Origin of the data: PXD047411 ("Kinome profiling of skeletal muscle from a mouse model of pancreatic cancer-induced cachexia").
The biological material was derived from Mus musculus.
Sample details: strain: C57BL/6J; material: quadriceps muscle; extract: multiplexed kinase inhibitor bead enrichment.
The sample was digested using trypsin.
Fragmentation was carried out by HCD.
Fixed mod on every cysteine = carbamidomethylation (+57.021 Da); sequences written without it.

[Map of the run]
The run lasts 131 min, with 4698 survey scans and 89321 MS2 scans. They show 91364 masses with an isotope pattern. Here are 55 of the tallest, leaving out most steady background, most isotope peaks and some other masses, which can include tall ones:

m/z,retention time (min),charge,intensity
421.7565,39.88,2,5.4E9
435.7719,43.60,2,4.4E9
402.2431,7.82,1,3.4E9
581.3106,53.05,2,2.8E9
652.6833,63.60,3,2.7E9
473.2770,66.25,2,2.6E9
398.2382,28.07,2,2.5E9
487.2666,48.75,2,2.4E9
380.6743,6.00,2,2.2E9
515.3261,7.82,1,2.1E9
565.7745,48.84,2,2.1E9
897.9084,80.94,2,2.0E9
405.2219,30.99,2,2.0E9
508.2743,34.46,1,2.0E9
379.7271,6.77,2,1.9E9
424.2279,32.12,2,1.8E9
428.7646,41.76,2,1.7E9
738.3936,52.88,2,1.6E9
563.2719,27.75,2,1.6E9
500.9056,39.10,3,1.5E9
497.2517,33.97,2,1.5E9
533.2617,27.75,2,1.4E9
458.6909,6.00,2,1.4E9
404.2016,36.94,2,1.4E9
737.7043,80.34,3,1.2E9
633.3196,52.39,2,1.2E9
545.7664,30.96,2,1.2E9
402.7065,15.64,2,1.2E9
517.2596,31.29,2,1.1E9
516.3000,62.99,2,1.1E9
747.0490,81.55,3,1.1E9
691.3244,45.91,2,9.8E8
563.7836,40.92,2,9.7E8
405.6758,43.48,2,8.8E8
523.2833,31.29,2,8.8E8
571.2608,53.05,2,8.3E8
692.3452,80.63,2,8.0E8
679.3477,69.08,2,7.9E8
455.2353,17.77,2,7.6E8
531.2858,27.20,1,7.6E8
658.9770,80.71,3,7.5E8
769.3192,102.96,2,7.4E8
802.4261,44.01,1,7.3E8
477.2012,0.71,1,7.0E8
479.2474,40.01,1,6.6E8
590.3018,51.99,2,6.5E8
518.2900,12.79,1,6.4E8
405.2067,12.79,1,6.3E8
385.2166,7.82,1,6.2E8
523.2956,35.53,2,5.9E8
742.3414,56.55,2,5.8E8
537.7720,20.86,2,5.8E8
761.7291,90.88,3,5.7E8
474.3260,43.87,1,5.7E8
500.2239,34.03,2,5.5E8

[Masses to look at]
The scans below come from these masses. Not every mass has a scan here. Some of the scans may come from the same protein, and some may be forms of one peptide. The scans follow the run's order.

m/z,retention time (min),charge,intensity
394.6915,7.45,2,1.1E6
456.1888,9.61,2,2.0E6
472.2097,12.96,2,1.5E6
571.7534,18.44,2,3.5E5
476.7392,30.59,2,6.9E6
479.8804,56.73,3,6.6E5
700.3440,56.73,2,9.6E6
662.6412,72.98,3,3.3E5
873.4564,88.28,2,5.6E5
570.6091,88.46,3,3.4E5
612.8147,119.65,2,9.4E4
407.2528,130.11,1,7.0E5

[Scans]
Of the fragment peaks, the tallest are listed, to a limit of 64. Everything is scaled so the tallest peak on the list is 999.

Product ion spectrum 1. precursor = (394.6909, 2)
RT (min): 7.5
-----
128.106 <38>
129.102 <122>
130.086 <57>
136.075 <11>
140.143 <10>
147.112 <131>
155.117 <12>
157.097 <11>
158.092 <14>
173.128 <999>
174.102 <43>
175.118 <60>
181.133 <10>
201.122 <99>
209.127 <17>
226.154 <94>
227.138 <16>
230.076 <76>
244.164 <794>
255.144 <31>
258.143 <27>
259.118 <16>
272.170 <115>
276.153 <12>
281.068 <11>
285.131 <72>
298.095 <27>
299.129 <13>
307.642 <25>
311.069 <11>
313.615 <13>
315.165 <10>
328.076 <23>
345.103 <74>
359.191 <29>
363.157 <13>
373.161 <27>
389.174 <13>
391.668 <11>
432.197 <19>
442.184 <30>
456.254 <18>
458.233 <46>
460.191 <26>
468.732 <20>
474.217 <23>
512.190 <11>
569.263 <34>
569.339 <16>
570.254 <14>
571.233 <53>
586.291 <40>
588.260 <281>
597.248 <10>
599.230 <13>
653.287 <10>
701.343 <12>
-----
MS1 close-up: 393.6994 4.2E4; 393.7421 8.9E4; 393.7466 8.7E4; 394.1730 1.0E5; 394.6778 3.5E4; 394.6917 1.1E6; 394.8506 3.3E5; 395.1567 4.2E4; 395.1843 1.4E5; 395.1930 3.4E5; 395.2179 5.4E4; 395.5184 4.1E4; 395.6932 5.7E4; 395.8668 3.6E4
Peptide: SINDDPK
Confidence in the match: very strong, 99%
From: Nebulin (Neb, A0A571BF46)
Explained peaks:
-----
128.106 <38> unassigned
129.102 <122> y1-H2O
130.086 <57> y1-NH3
136.075 <11> unassigned
140.143 <10> unassigned
147.112 <131> y1
155.117 <12> unassigned
157.097 <11> unassigned
158.092 <14> unassigned
173.128 <999> a2
174.102 <43> unassigned
175.118 <60> unassigned
181.133 <10> unassigned
201.122 <99> b2
209.127 <17> unassigned
226.154 <94> y2-H2O
227.138 <16> y2-NH3
230.076 <76> int(ND)
244.164 <794> y2
255.144 <31> unassigned
258.143 <27> unassigned
259.118 <16> unassigned
272.170 <115> unassigned
276.153 <12> unassigned
281.068 <11> unassigned
285.131 <72> unassigned
298.095 <27> unassigned
299.129 <13> unassigned
307.642 <25> unassigned
311.069 <11> unassigned
313.615 <13> unassigned
315.165 <10> b3
328.076 <23> unassigned
345.103 <74> int(NDD)
359.191 <29> y3
363.157 <13> unassigned
373.161 <27> unassigned
389.174 <13> unassigned
391.668 <11> unassigned
432.197 <19> unassigned
442.184 <30> unassigned
456.254 <18> unassigned
458.233 <46> unassigned
460.191 <26> unassigned
468.732 <20> unassigned
474.217 <23> y4
512.190 <11> unassigned
569.263 <34> unassigned
569.339 <16> unassigned
570.254 <14> y5-H2O
571.233 <53> y5-NH3
586.291 <40> unassigned
588.260 <281> y5
597.248 <10> unassigned
599.230 <13> unassigned
653.287 <10> unassigned
701.343 <12> y6
-----

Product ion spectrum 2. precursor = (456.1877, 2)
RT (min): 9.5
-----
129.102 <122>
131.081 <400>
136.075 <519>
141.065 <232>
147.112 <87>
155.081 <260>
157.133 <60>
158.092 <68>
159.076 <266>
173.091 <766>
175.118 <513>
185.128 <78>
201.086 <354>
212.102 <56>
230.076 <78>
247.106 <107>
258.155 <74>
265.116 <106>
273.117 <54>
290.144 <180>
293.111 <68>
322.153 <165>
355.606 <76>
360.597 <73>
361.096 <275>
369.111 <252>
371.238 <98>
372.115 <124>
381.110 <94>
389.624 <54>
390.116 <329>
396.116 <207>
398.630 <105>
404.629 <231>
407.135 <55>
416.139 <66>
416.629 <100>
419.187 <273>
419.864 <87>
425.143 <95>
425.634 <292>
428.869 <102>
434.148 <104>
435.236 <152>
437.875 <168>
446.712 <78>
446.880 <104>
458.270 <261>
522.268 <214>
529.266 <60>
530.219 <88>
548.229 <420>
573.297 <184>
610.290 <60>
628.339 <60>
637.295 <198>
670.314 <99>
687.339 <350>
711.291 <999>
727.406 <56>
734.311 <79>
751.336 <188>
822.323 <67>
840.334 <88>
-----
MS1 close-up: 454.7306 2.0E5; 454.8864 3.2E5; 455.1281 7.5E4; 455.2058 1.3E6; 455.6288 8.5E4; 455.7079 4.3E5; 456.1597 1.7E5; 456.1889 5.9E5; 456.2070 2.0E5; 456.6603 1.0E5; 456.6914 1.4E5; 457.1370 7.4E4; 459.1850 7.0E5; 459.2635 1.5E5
Peptide: AEYEEDR
Confidence in the match: very strong, 99%
From: Nebulin (Neb, A0A571BF46)
Explained peaks:
-----
129.102 <122> unassigned
131.081 <400> unassigned
136.075 <519> Imm-Y
141.065 <232> unassigned
147.112 <87> unassigned
155.081 <260> unassigned
157.133 <60> unassigned
158.092 <68> y1-NH3
159.076 <266> unassigned
173.091 <766> a2
175.118 <513> y1
185.128 <78> unassigned
201.086 <354> b2
212.102 <56> unassigned
230.076 <78> unassigned
247.106 <107> unassigned
258.155 <74> unassigned
265.116 <106> unassigned
273.117 <54> y2-NH3
290.144 <180> y2
293.111 <68> unassigned
322.153 <165> unassigned
355.606 <76> unassigned
360.597 <73> unassigned
361.096 <275> unassigned
369.111 <252> unassigned
371.238 <98> unassigned
372.115 <124> unassigned
381.110 <94> unassigned
389.624 <54> unassigned
390.116 <329> unassigned
396.116 <207> unassigned
398.630 <105> unassigned
404.629 <231> unassigned
407.135 <55> unassigned
416.139 <66> unassigned
416.629 <100> unassigned
419.187 <273> y3
419.864 <87> unassigned
425.143 <95> unassigned
425.634 <292> unassigned
428.869 <102> unassigned
434.148 <104> unassigned
435.236 <152> unassigned
437.875 <168> unassigned
446.712 <78> unassigned
446.880 <104> unassigned
458.270 <261> unassigned
522.268 <214> unassigned
529.266 <60> unassigned
530.219 <88> y4-H2O
548.229 <420> y4
573.297 <184> unassigned
610.290 <60> unassigned
628.339 <60> unassigned
637.295 <198> unassigned
670.314 <99> unassigned
687.339 <350> unassigned
711.291 <999> y5
727.406 <56> unassigned
734.311 <79> unassigned
751.336 <188> unassigned
822.323 <67> y6-H2O
840.334 <88> y6
-----
Looks chimeric with: GTNDSLM[+15.9949]R (2+, m/z 455.21): b2 159.076, y2 322.153, y3 435.236, y4 522.268, y5 637.295, y6 751.336

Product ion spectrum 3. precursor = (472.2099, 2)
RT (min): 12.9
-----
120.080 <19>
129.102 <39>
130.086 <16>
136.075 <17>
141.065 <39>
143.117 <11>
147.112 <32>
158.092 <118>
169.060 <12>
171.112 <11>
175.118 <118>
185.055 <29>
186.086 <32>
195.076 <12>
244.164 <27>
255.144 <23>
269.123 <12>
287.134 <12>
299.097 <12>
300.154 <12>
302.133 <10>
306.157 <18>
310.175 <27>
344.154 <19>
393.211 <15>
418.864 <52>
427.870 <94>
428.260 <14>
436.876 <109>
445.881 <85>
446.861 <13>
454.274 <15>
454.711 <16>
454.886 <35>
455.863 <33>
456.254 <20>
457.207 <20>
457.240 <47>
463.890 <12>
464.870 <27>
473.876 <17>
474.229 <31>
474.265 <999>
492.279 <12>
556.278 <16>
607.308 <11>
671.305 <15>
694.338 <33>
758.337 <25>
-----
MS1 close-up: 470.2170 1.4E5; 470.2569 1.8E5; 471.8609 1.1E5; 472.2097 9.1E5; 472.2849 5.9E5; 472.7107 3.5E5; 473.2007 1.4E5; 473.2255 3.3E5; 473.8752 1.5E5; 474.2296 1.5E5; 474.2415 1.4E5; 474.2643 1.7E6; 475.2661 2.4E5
Peptide: NASDVM[+15.9949]YK
Confidence in the match: strong, 90%
From: Nebulin (Neb, A0A571BF46)
Explained peaks:
-----
120.080 <19> unassigned
129.102 <39> y1-H2O
130.086 <16> y1-NH3
136.075 <17> Imm-Y
141.065 <39> unassigned
143.117 <11> unassigned
147.112 <32> y1
158.092 <118> a2
169.060 <12> b2-NH3
171.112 <11> unassigned
175.118 <118> unassigned
185.055 <29> unassigned
186.086 <32> b2
195.076 <12> unassigned
244.164 <27> unassigned
255.144 <23> unassigned
269.123 <12> unassigned
287.134 <12> unassigned
299.097 <12> unassigned
300.154 <12> unassigned
302.133 <10> unassigned
306.157 <18> unassigned
310.175 <27> y2
344.154 <19> unassigned
393.211 <15> y3-CH4SO
418.864 <52> unassigned
427.870 <94> unassigned
428.260 <14> unassigned
436.876 <109> unassigned
445.881 <85> unassigned
446.861 <13> unassigned
454.274 <15> unassigned
454.711 <16> unassigned
454.886 <35> unassigned
455.863 <33> unassigned
456.254 <20> unassigned
457.207 <20> y3
457.240 <47> unassigned
463.890 <12> unassigned
464.870 <27> unassigned
473.876 <17> unassigned
474.229 <31> unassigned
474.265 <999> unassigned
492.279 <12> y4-CH4SO
556.278 <16> y4
607.308 <11> y5-CH4SO
671.305 <15> y5
694.338 <33> y6-CH4SO
758.337 <25> y6
-----

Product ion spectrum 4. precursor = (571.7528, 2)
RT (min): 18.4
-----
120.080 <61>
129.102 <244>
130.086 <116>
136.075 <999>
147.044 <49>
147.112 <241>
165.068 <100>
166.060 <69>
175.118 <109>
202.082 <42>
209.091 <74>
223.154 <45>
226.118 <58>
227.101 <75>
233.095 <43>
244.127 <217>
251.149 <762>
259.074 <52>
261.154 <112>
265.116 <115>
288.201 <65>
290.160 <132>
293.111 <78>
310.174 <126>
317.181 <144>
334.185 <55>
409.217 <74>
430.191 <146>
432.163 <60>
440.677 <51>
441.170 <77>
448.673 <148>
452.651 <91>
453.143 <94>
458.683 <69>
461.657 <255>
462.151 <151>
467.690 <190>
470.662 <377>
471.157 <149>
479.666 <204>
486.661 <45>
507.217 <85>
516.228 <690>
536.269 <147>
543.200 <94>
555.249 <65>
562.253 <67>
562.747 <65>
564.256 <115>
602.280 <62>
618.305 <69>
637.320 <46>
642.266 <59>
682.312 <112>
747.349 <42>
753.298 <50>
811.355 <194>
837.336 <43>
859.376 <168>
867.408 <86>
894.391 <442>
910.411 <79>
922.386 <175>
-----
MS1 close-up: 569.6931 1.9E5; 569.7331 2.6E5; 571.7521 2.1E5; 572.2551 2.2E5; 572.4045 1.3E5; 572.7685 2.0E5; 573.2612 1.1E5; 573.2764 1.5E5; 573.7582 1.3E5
Peptide: M[+15.9949]QTETPEYK
Confidence in the match: strong, 85%
From: Nebulin (Neb, A0A571BF46)
Explained peaks:
-----
120.080 <61> unassigned
129.102 <244> y1-H2O
130.086 <116> y1-NH3
136.075 <999> Imm-Y
147.044 <49> unassigned
147.112 <241> y1
165.068 <100> unassigned
166.060 <69> unassigned
175.118 <109> unassigned
202.082 <42> unassigned
209.091 <74> unassigned
223.154 <45> unassigned
226.118 <58> unassigned
227.101 <75> unassigned
233.095 <43> unassigned
244.127 <217> unassigned
251.149 <762> unassigned
259.074 <52> b2-NH3
261.154 <112> unassigned
265.116 <115> unassigned
288.201 <65> unassigned
290.160 <132> unassigned
293.111 <78> unassigned
310.174 <126> y2
317.181 <144> unassigned
334.185 <55> unassigned
409.217 <74> unassigned
430.191 <146> unassigned
432.163 <60> unassigned
440.677 <51> unassigned
441.170 <77> unassigned
448.673 <148> unassigned
452.651 <91> unassigned
453.143 <94> unassigned
458.683 <69> unassigned
461.657 <255> unassigned
462.151 <151> unassigned
467.690 <190> unassigned
470.662 <377> unassigned
471.157 <149> unassigned
479.666 <204> unassigned
486.661 <45> unassigned
507.217 <85> unassigned
516.228 <690> unassigned
536.269 <147> y4
543.200 <94> unassigned
555.249 <65> unassigned
562.253 <67> unassigned
562.747 <65> p-H2O²⁺
564.256 <115> unassigned
602.280 <62> unassigned
618.305 <69> unassigned
637.320 <46> y5
642.266 <59> unassigned
682.312 <112> unassigned
747.349 <42> unassigned
753.298 <50> unassigned
811.355 <194> unassigned
837.336 <43> unassigned
859.376 <168> unassigned
867.408 <86> y7
894.391 <442> unassigned
910.411 <79> unassigned
922.386 <175> unassigned
-----

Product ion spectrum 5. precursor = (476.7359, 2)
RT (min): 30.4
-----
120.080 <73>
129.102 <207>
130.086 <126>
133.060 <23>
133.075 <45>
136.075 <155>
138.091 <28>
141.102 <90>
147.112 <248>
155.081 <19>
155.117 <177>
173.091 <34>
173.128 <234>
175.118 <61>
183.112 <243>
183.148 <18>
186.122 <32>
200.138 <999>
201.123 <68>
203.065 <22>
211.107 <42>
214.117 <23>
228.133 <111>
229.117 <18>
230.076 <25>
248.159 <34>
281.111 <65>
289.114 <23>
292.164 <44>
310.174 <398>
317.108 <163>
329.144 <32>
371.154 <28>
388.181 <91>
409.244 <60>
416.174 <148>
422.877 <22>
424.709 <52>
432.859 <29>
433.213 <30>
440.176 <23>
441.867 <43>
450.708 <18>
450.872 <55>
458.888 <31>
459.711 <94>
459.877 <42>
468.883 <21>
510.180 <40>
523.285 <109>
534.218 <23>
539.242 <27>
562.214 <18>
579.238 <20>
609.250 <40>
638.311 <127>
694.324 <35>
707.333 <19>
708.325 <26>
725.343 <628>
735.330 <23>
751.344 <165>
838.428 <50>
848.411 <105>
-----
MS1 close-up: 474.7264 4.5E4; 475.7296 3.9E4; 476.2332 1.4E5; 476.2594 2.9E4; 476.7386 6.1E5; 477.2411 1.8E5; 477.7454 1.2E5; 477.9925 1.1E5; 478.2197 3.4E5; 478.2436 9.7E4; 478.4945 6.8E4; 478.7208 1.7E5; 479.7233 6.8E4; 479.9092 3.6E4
Peptide: NLSDNVYK
Confidence in the match: very strong, 99%
From: Nebulin (Neb, A0A571BF46)
Explained peaks:
-----
120.080 <73> unassigned
129.102 <207> y1-H2O
130.086 <126> y1-NH3
133.060 <23> unassigned
133.075 <45> unassigned
136.075 <155> Imm-Y
138.091 <28> unassigned
141.102 <90> unassigned
147.112 <248> y1
155.081 <19> unassigned
155.117 <177> unassigned
173.091 <34> unassigned
173.128 <234> int(LS-CO)
175.118 <61> unassigned
183.112 <243> int(LS-H2O)
183.148 <18> unassigned
186.122 <32> int(NV-CO)
200.138 <999> a2
201.123 <68> int(LS)
203.065 <22> int(SD)
211.107 <42> b2-NH3
214.117 <23> int(NV)
228.133 <111> b2
229.117 <18> unassigned
230.076 <25> int(DN)
248.159 <34> unassigned
281.111 <65> unassigned
289.114 <23> unassigned
292.164 <44> y2-H2O
310.174 <398> y2
317.108 <163> int(SDN)
329.144 <32> int(DNV)
371.154 <28> unassigned
388.181 <91> unassigned
409.244 <60> y3
416.174 <148> int(SDNV)
422.877 <22> unassigned
424.709 <52> unassigned
432.859 <29> unassigned
433.213 <30> unassigned
440.176 <23> unassigned
441.867 <43> unassigned
450.708 <18> unassigned
450.872 <55> unassigned
458.888 <31> unassigned
459.711 <94> unassigned
459.877 <42> unassigned
468.883 <21> unassigned
510.180 <40> unassigned
523.285 <109> y4
534.218 <23> unassigned
539.242 <27> unassigned
562.214 <18> unassigned
579.238 <20> unassigned
609.250 <40> unassigned
638.311 <127> y5
694.324 <35> unassigned
707.333 <19> y6-H2O
708.325 <26> unassigned
725.343 <628> y6
735.330 <23> unassigned
751.344 <165> unassigned
838.428 <50> y7
848.411 <105> unassigned
-----

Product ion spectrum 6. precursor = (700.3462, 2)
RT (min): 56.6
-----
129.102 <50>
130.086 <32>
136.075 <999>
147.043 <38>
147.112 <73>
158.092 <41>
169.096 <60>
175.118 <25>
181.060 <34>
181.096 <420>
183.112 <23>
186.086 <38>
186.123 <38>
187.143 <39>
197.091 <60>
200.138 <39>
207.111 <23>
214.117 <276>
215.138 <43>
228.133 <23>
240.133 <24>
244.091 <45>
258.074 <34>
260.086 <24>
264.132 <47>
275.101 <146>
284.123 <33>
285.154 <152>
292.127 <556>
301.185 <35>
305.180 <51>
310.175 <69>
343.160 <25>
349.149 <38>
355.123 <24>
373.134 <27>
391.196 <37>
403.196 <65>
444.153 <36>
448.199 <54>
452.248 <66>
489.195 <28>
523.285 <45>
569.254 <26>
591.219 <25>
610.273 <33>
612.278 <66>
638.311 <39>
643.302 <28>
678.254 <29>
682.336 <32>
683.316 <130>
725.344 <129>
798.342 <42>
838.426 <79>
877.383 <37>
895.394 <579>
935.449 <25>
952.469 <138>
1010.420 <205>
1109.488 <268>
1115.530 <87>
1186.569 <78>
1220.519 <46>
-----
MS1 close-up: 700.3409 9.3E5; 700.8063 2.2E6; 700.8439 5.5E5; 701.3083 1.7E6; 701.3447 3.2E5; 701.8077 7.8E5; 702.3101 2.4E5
Compared with scan 5, this peptide measures about 447.22 Da heavier. The peaks in common include scan 5's y1, y2, y4, y5, y6 and y7.
Peptide: VNAYNLSDNVYK
Confidence in the match: very strong, 99%
From: Nebulin (Neb, A0A571BF46)
Explained peaks:
-----
129.102 <50> y1-H2O
130.086 <32> y1-NH3
136.075 <999> Imm-Y
147.043 <38> unassigned
147.112 <73> y1
158.092 <41> unassigned
169.096 <60> unassigned
175.118 <25> unassigned
181.060 <34> unassigned
181.096 <420> unassigned
183.112 <23> unassigned
186.086 <38> unassigned
186.123 <38> a2
187.143 <39> unassigned
197.091 <60> b2-NH3
200.138 <39> unassigned
207.111 <23> unassigned
214.117 <276> b2
215.138 <43> unassigned
228.133 <23> unassigned
240.133 <24> unassigned
244.091 <45> unassigned
258.074 <34> unassigned
260.086 <24> unassigned
264.132 <47> unassigned
275.101 <146> unassigned
284.123 <33> unassigned
285.154 <152> b3
292.127 <556> unassigned
301.185 <35> unassigned
305.180 <51> unassigned
310.175 <69> y2
343.160 <25> unassigned
349.149 <38> int(NAY)
355.123 <24> unassigned
373.134 <27> unassigned
391.196 <37> unassigned
403.196 <65> unassigned
444.153 <36> unassigned
448.199 <54> unassigned
452.248 <66> unassigned
489.195 <28> unassigned
523.285 <45> y4
569.254 <26> unassigned
591.219 <25> unassigned
610.273 <33> unassigned
612.278 <66> unassigned
638.311 <39> y5
643.302 <28> unassigned
678.254 <29> unassigned
682.336 <32> unassigned
683.316 <130> unassigned
725.344 <129> y6
798.342 <42> unassigned
838.426 <79> y7
877.383 <37> unassigned
895.394 <579> unassigned
935.449 <25> y8-NH3
952.469 <138> y8
1010.420 <205> unassigned
1109.488 <268> unassigned
1115.530 <87> y9
1186.569 <78> y10
1220.519 <46> unassigned
-----
Looks chimeric with: YQVDPDACFSAK (2+, m/z 700.81): b2 292.127, y3 305.180, b3 391.196, y4 452.248, y5 612.278, y6 683.316, y7 798.342, y8 895.394, y9 1010.420, y10 1109.488

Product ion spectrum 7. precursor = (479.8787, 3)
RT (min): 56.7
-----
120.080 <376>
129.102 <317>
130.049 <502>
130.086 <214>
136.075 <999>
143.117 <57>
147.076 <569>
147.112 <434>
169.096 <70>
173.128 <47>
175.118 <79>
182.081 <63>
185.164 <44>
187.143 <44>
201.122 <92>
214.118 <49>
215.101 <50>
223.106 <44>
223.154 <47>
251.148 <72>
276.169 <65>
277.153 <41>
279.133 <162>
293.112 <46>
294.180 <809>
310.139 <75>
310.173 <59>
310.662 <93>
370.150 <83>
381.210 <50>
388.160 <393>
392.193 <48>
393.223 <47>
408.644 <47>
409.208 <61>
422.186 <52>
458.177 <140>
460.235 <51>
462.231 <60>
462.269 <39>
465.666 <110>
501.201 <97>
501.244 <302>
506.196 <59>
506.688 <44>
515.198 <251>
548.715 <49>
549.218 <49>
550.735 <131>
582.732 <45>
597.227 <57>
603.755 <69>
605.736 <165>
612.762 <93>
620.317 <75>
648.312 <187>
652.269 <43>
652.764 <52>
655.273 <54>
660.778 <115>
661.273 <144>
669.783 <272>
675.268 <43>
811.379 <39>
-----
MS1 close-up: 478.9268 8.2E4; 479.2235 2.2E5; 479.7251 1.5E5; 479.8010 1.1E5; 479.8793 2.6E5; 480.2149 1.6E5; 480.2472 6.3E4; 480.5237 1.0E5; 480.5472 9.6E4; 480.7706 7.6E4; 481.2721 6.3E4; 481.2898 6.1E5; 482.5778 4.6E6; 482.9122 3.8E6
Peptide: none found

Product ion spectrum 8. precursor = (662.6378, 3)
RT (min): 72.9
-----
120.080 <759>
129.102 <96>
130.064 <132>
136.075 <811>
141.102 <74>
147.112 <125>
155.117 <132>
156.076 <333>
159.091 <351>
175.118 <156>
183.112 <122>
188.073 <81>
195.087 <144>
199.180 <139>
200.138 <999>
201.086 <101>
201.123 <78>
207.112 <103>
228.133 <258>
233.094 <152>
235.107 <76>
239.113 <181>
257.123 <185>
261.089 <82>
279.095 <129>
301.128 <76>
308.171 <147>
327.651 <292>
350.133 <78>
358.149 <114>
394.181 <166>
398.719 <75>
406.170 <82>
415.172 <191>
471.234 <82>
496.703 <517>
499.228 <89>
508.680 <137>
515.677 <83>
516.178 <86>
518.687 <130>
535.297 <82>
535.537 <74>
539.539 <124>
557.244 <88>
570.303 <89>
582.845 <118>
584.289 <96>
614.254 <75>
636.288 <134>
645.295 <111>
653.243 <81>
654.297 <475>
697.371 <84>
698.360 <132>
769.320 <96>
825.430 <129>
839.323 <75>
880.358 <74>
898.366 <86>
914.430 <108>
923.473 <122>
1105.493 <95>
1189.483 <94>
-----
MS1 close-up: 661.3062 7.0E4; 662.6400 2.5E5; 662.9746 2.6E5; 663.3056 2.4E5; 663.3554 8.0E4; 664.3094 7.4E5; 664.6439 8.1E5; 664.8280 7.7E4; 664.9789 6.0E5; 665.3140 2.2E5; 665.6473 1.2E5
Peptide: NILGHYVGSFEDPYHTH
Confidence in the match: very strong, 99%
From: Nebulin (Neb, A0A571BF46)
Explained peaks:
-----
120.080 <759> Imm-F
129.102 <96> unassigned
130.064 <132> unassigned
136.075 <811> Imm-Y
141.102 <74> unassigned
147.112 <125> unassigned
155.117 <132> unassigned
156.076 <333> y1
159.091 <351> unassigned
175.118 <156> unassigned
183.112 <122> unassigned
188.073 <81> unassigned
195.087 <144> int(GH)
199.180 <139> unassigned
200.138 <999> a2
201.086 <101> unassigned
201.123 <78> unassigned
207.112 <103> int(SF-CO)
228.133 <258> b2
233.094 <152> unassigned
235.107 <76> int(SF)
239.113 <181> y2-H2O
257.123 <185> y2
261.089 <82> unassigned
279.095 <129> unassigned
301.128 <76> int(HY)
308.171 <147> int(LGH)
327.651 <292> y5²⁺
350.133 <78> unassigned
358.149 <114> int(GHY)
394.181 <166> y3
398.719 <75> unassigned
406.170 <82> unassigned
415.172 <191> unassigned
471.234 <82> int(LGHY)
496.703 <517> unassigned
499.228 <89> int(PYHT)
508.680 <137> unassigned
515.677 <83> unassigned
516.178 <86> unassigned
518.687 <130> unassigned
535.297 <82> b5
535.537 <74> unassigned
539.539 <124> unassigned
557.244 <88> y4
570.303 <89> unassigned
582.845 <118> unassigned
584.289 <96> unassigned
614.254 <75> unassigned
636.288 <134> y5-H2O
645.295 <111> unassigned
653.243 <81> unassigned
654.297 <475> y5
697.371 <84> unassigned
698.360 <132> b6
769.320 <96> y6
825.430 <129> unassigned
839.323 <75> unassigned
880.358 <74> y7-H2O
898.366 <86> y7
914.430 <108> unassigned
923.473 <122> b9-H2O
1105.493 <95> unassigned
1189.483 <94> y10
-----

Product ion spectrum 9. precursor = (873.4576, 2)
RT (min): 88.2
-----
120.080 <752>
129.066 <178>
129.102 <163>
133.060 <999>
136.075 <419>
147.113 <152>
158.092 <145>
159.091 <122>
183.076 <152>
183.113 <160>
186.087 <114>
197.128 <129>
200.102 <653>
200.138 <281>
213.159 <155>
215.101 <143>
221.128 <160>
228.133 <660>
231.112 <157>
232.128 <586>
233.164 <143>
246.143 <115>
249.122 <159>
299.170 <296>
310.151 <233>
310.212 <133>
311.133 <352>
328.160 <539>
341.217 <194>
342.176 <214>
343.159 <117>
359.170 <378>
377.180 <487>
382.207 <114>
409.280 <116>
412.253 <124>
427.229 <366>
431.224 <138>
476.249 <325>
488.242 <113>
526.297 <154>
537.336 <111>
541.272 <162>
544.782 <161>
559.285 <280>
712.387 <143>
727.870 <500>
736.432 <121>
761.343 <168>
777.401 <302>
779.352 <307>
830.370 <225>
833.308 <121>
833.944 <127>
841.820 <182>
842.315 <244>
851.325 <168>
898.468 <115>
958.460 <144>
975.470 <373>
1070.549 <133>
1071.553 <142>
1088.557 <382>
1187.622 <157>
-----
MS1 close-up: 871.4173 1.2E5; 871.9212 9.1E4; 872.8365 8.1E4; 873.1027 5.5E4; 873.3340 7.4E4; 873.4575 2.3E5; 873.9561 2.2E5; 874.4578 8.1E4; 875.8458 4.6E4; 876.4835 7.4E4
Peptide: FTQVTDSPVLVQAQVN
Confidence in the match: very strong, 99%
From: Nebulin (Neb, A0A571BF46)
Explained peaks:
-----
120.080 <752> Imm-F
129.066 <178> unassigned
129.102 <163> unassigned
133.060 <999> y1
136.075 <419> unassigned
147.113 <152> unassigned
158.092 <145> unassigned
159.091 <122> unassigned
183.076 <152> unassigned
183.113 <160> unassigned
186.087 <114> unassigned
197.128 <129> int(PV)
200.102 <653> int(QA)
200.138 <281> int(QV-CO)
213.159 <155> int(VL)
215.101 <143> y2-NH3
221.128 <160> a2
228.133 <660> int(QV)
231.112 <157> b2-H2O
232.128 <586> y2
233.164 <143> unassigned
246.143 <115> unassigned
249.122 <159> b2
299.170 <296> int(VQA)
310.151 <233> unassigned
310.212 <133> int(PVL)
311.133 <352> unassigned
328.160 <539> int(QAQ)
341.217 <194> int(LVQ)
342.176 <214> y3-H2O
343.159 <117> y3-NH3
359.170 <378> b3-H2O
377.180 <487> b3
382.207 <114> unassigned
409.280 <116> int(PVLV)
412.253 <124> int(LVQA)
427.229 <366> int(VQAQ)
431.224 <138> y4
476.249 <325> b4
488.242 <113> unassigned
526.297 <154> unassigned
537.336 <111> int(PVLVQ)
541.272 <162> unassigned
544.782 <161> unassigned
559.285 <280> y5
712.387 <143> unassigned
727.870 <500> unassigned
736.432 <121> unassigned
761.343 <168> b7-H2O
777.401 <302> unassigned
779.352 <307> b7
830.370 <225> unassigned
833.308 <121> unassigned
833.944 <127> unassigned
841.820 <182> unassigned
842.315 <244> unassigned
851.325 <168> unassigned
898.468 <115> unassigned
958.460 <144> unassigned
975.470 <373> b9
1070.549 <133> b10-H2O
1071.553 <142> b10-H2O isotope
1088.557 <382> b10
1187.622 <157> b11
-----

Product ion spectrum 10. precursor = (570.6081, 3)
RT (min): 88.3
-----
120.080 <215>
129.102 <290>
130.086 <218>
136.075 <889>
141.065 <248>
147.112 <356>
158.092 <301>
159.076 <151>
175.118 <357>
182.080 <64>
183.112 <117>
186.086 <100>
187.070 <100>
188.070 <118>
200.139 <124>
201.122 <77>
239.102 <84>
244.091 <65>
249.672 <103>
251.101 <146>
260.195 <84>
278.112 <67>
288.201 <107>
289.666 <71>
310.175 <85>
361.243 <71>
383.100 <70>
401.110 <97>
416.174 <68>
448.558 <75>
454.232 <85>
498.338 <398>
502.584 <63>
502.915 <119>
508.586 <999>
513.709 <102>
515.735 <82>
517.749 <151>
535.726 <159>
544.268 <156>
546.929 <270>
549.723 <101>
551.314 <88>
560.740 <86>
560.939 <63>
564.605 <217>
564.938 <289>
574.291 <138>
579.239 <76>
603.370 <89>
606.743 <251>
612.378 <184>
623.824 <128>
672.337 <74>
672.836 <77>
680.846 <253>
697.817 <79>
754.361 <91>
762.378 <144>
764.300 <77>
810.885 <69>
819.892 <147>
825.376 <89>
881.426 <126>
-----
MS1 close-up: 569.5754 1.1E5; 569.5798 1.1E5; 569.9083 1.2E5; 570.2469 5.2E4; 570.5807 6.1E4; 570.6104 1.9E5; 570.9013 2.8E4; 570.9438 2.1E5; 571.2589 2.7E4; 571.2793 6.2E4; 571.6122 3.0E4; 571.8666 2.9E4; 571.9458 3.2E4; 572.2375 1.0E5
Peptide: ADYNVLPASENPLLR with a calcium ion in place of two protons (+37.947 Da); the site is not settled
Confidence in the match: strong, 90%
From: Nebulin (Neb, A0A571BF46)
Explained peaks:
-----
120.080 <215> unassigned
129.102 <290> unassigned
130.086 <218> unassigned
136.075 <889> Imm-Y
141.065 <248> unassigned
147.112 <356> unassigned
158.092 <301> y1-NH3
159.076 <151> a2
175.118 <357> y1
182.080 <64> unassigned
183.112 <117> unassigned
186.086 <100> unassigned
187.070 <100> b2
188.070 <118> unassigned
200.139 <124> unassigned
201.122 <77> unassigned
239.102 <84> unassigned
244.091 <65> unassigned
249.672 <103> y4²⁺
251.101 <146> unassigned
260.195 <84> unassigned
278.112 <67> int(YN)
288.201 <107> y2
289.666 <71> unassigned
310.175 <85> unassigned
361.243 <71> unassigned
383.100 <70> unassigned
401.110 <97> unassigned
416.174 <68> unassigned
448.558 <75> unassigned
454.232 <85> y12³⁺
498.338 <398> y4
502.584 <63> unassigned
502.915 <119> unassigned
508.586 <999> y13³⁺
513.709 <102> unassigned
515.735 <82> unassigned
517.749 <151> y9²⁺
535.726 <159> unassigned
544.268 <156> unassigned
546.929 <270> y14³⁺
549.723 <101> unassigned
551.314 <88> unassigned
560.740 <86> unassigned
560.939 <63> unassigned
564.605 <217> p-H2O³⁺
564.938 <289> p-NH3³⁺
574.291 <138> y10²⁺
579.239 <76> unassigned
603.370 <89> unassigned
606.743 <251> unassigned
612.378 <184> y5
623.824 <128> y11²⁺
672.337 <74> y12-NH3²⁺
672.836 <77> y12-NH3²⁺ isotope
680.846 <253> y12²⁺
697.817 <79> unassigned
754.361 <91> unassigned
762.378 <144> y13²⁺
764.300 <77> unassigned
810.885 <69> y14-H2O²⁺
819.892 <147> y14²⁺
825.376 <89> unassigned
881.426 <126> unassigned
-----

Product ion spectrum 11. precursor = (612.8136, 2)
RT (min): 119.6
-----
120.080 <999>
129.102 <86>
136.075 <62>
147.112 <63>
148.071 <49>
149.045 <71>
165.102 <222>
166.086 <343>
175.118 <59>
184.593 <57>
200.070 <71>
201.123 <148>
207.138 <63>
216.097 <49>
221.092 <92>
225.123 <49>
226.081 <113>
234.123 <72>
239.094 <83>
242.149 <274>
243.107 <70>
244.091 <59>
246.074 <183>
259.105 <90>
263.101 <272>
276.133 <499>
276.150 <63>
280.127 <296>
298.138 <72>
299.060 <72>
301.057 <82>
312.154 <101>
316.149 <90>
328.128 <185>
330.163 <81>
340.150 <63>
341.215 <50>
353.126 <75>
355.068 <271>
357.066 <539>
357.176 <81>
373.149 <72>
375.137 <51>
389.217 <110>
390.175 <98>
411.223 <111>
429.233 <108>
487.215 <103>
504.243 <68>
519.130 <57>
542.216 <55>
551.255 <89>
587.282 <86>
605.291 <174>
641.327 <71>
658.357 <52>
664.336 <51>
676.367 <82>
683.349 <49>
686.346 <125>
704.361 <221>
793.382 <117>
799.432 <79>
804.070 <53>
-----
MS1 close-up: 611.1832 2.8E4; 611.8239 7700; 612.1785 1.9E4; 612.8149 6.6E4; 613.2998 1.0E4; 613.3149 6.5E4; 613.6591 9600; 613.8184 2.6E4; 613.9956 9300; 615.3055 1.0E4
Peptide: FQLDTVLQNF
Confidence in the match: very strong, 99%
From: Nebulin (Neb, A0A571BF46)
Explained peaks:
-----
120.080 <999> Imm-F
129.102 <86> unassigned
136.075 <62> unassigned
147.112 <63> unassigned
148.071 <49> unassigned
149.045 <71> unassigned
165.102 <222> unassigned
166.086 <343> y1
175.118 <59> unassigned
184.593 <57> unassigned
200.070 <71> unassigned
201.123 <148> int(TV)
207.138 <63> unassigned
216.097 <49> unassigned
221.092 <92> unassigned
225.123 <49> unassigned
226.081 <113> unassigned
234.123 <72> unassigned
239.094 <83> unassigned
242.149 <274> int(QL)
243.107 <70> int(QN)
244.091 <59> unassigned
246.074 <183> unassigned
259.105 <90> b2-NH3
263.101 <272> y2-NH3
276.133 <499> b2
276.150 <63> unassigned
280.127 <296> y2
298.138 <72> int(DTV-H2O)
299.060 <72> unassigned
301.057 <82> unassigned
312.154 <101> int(LDT-H2O)
316.149 <90> int(DTV)
328.128 <185> unassigned
330.163 <81> int(LDT)
340.150 <63> unassigned
341.215 <50> int(VLQ)
353.126 <75> unassigned
355.068 <271> unassigned
357.066 <539> unassigned
357.176 <81> int(QLD)
373.149 <72> unassigned
375.137 <51> unassigned
389.217 <110> b3
390.175 <98> y3-H2O
411.223 <111> unassigned
429.233 <108> int(LDTV)
487.215 <103> b4-NH3
504.243 <68> b4
519.130 <57> unassigned
542.216 <55> unassigned
551.255 <89> unassigned
587.282 <86> b5-H2O
605.291 <174> b5
641.327 <71> unassigned
658.357 <52> unassigned
664.336 <51> unassigned
676.367 <82> a6
683.349 <49> unassigned
686.346 <125> b6-H2O
704.361 <221> b6
793.382 <117> unassigned
799.432 <79> b7-H2O
804.070 <53> unassigned
-----

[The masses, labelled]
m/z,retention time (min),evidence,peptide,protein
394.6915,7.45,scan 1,SINDDPK,Neb
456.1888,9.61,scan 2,AEYEEDR,Neb
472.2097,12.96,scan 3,NASDVM[+15.9949]YK,Neb
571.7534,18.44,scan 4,M[+15.9949]QTETPEYK,Neb
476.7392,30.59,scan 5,NLSDNVYK,Neb
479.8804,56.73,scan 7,unknown,-
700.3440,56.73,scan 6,VNAYNLSDNVYK,Neb
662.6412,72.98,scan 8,NILGHYVGSFEDPYHTH,Neb
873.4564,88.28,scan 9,FTQVTDSPVLVQAQVN,Neb
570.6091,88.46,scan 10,ADYNVLPASENPLLR + a calcium ion in place of two protons (+37.947 Da) (site open),Neb
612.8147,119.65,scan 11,FQLDTVLQNF,Neb
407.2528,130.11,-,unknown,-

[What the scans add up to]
- Scans 1, 2, 3, 4, 5, 6, 8, 9, 10 and 11: 10 peptides of Nebulin (Neb, A0A571BF46). These scans cover residues 321-329, 354-368, 402-411, 424-440, 455-461, 497-512, 546-557, 586-593 and 608-614 of its 7488 residues.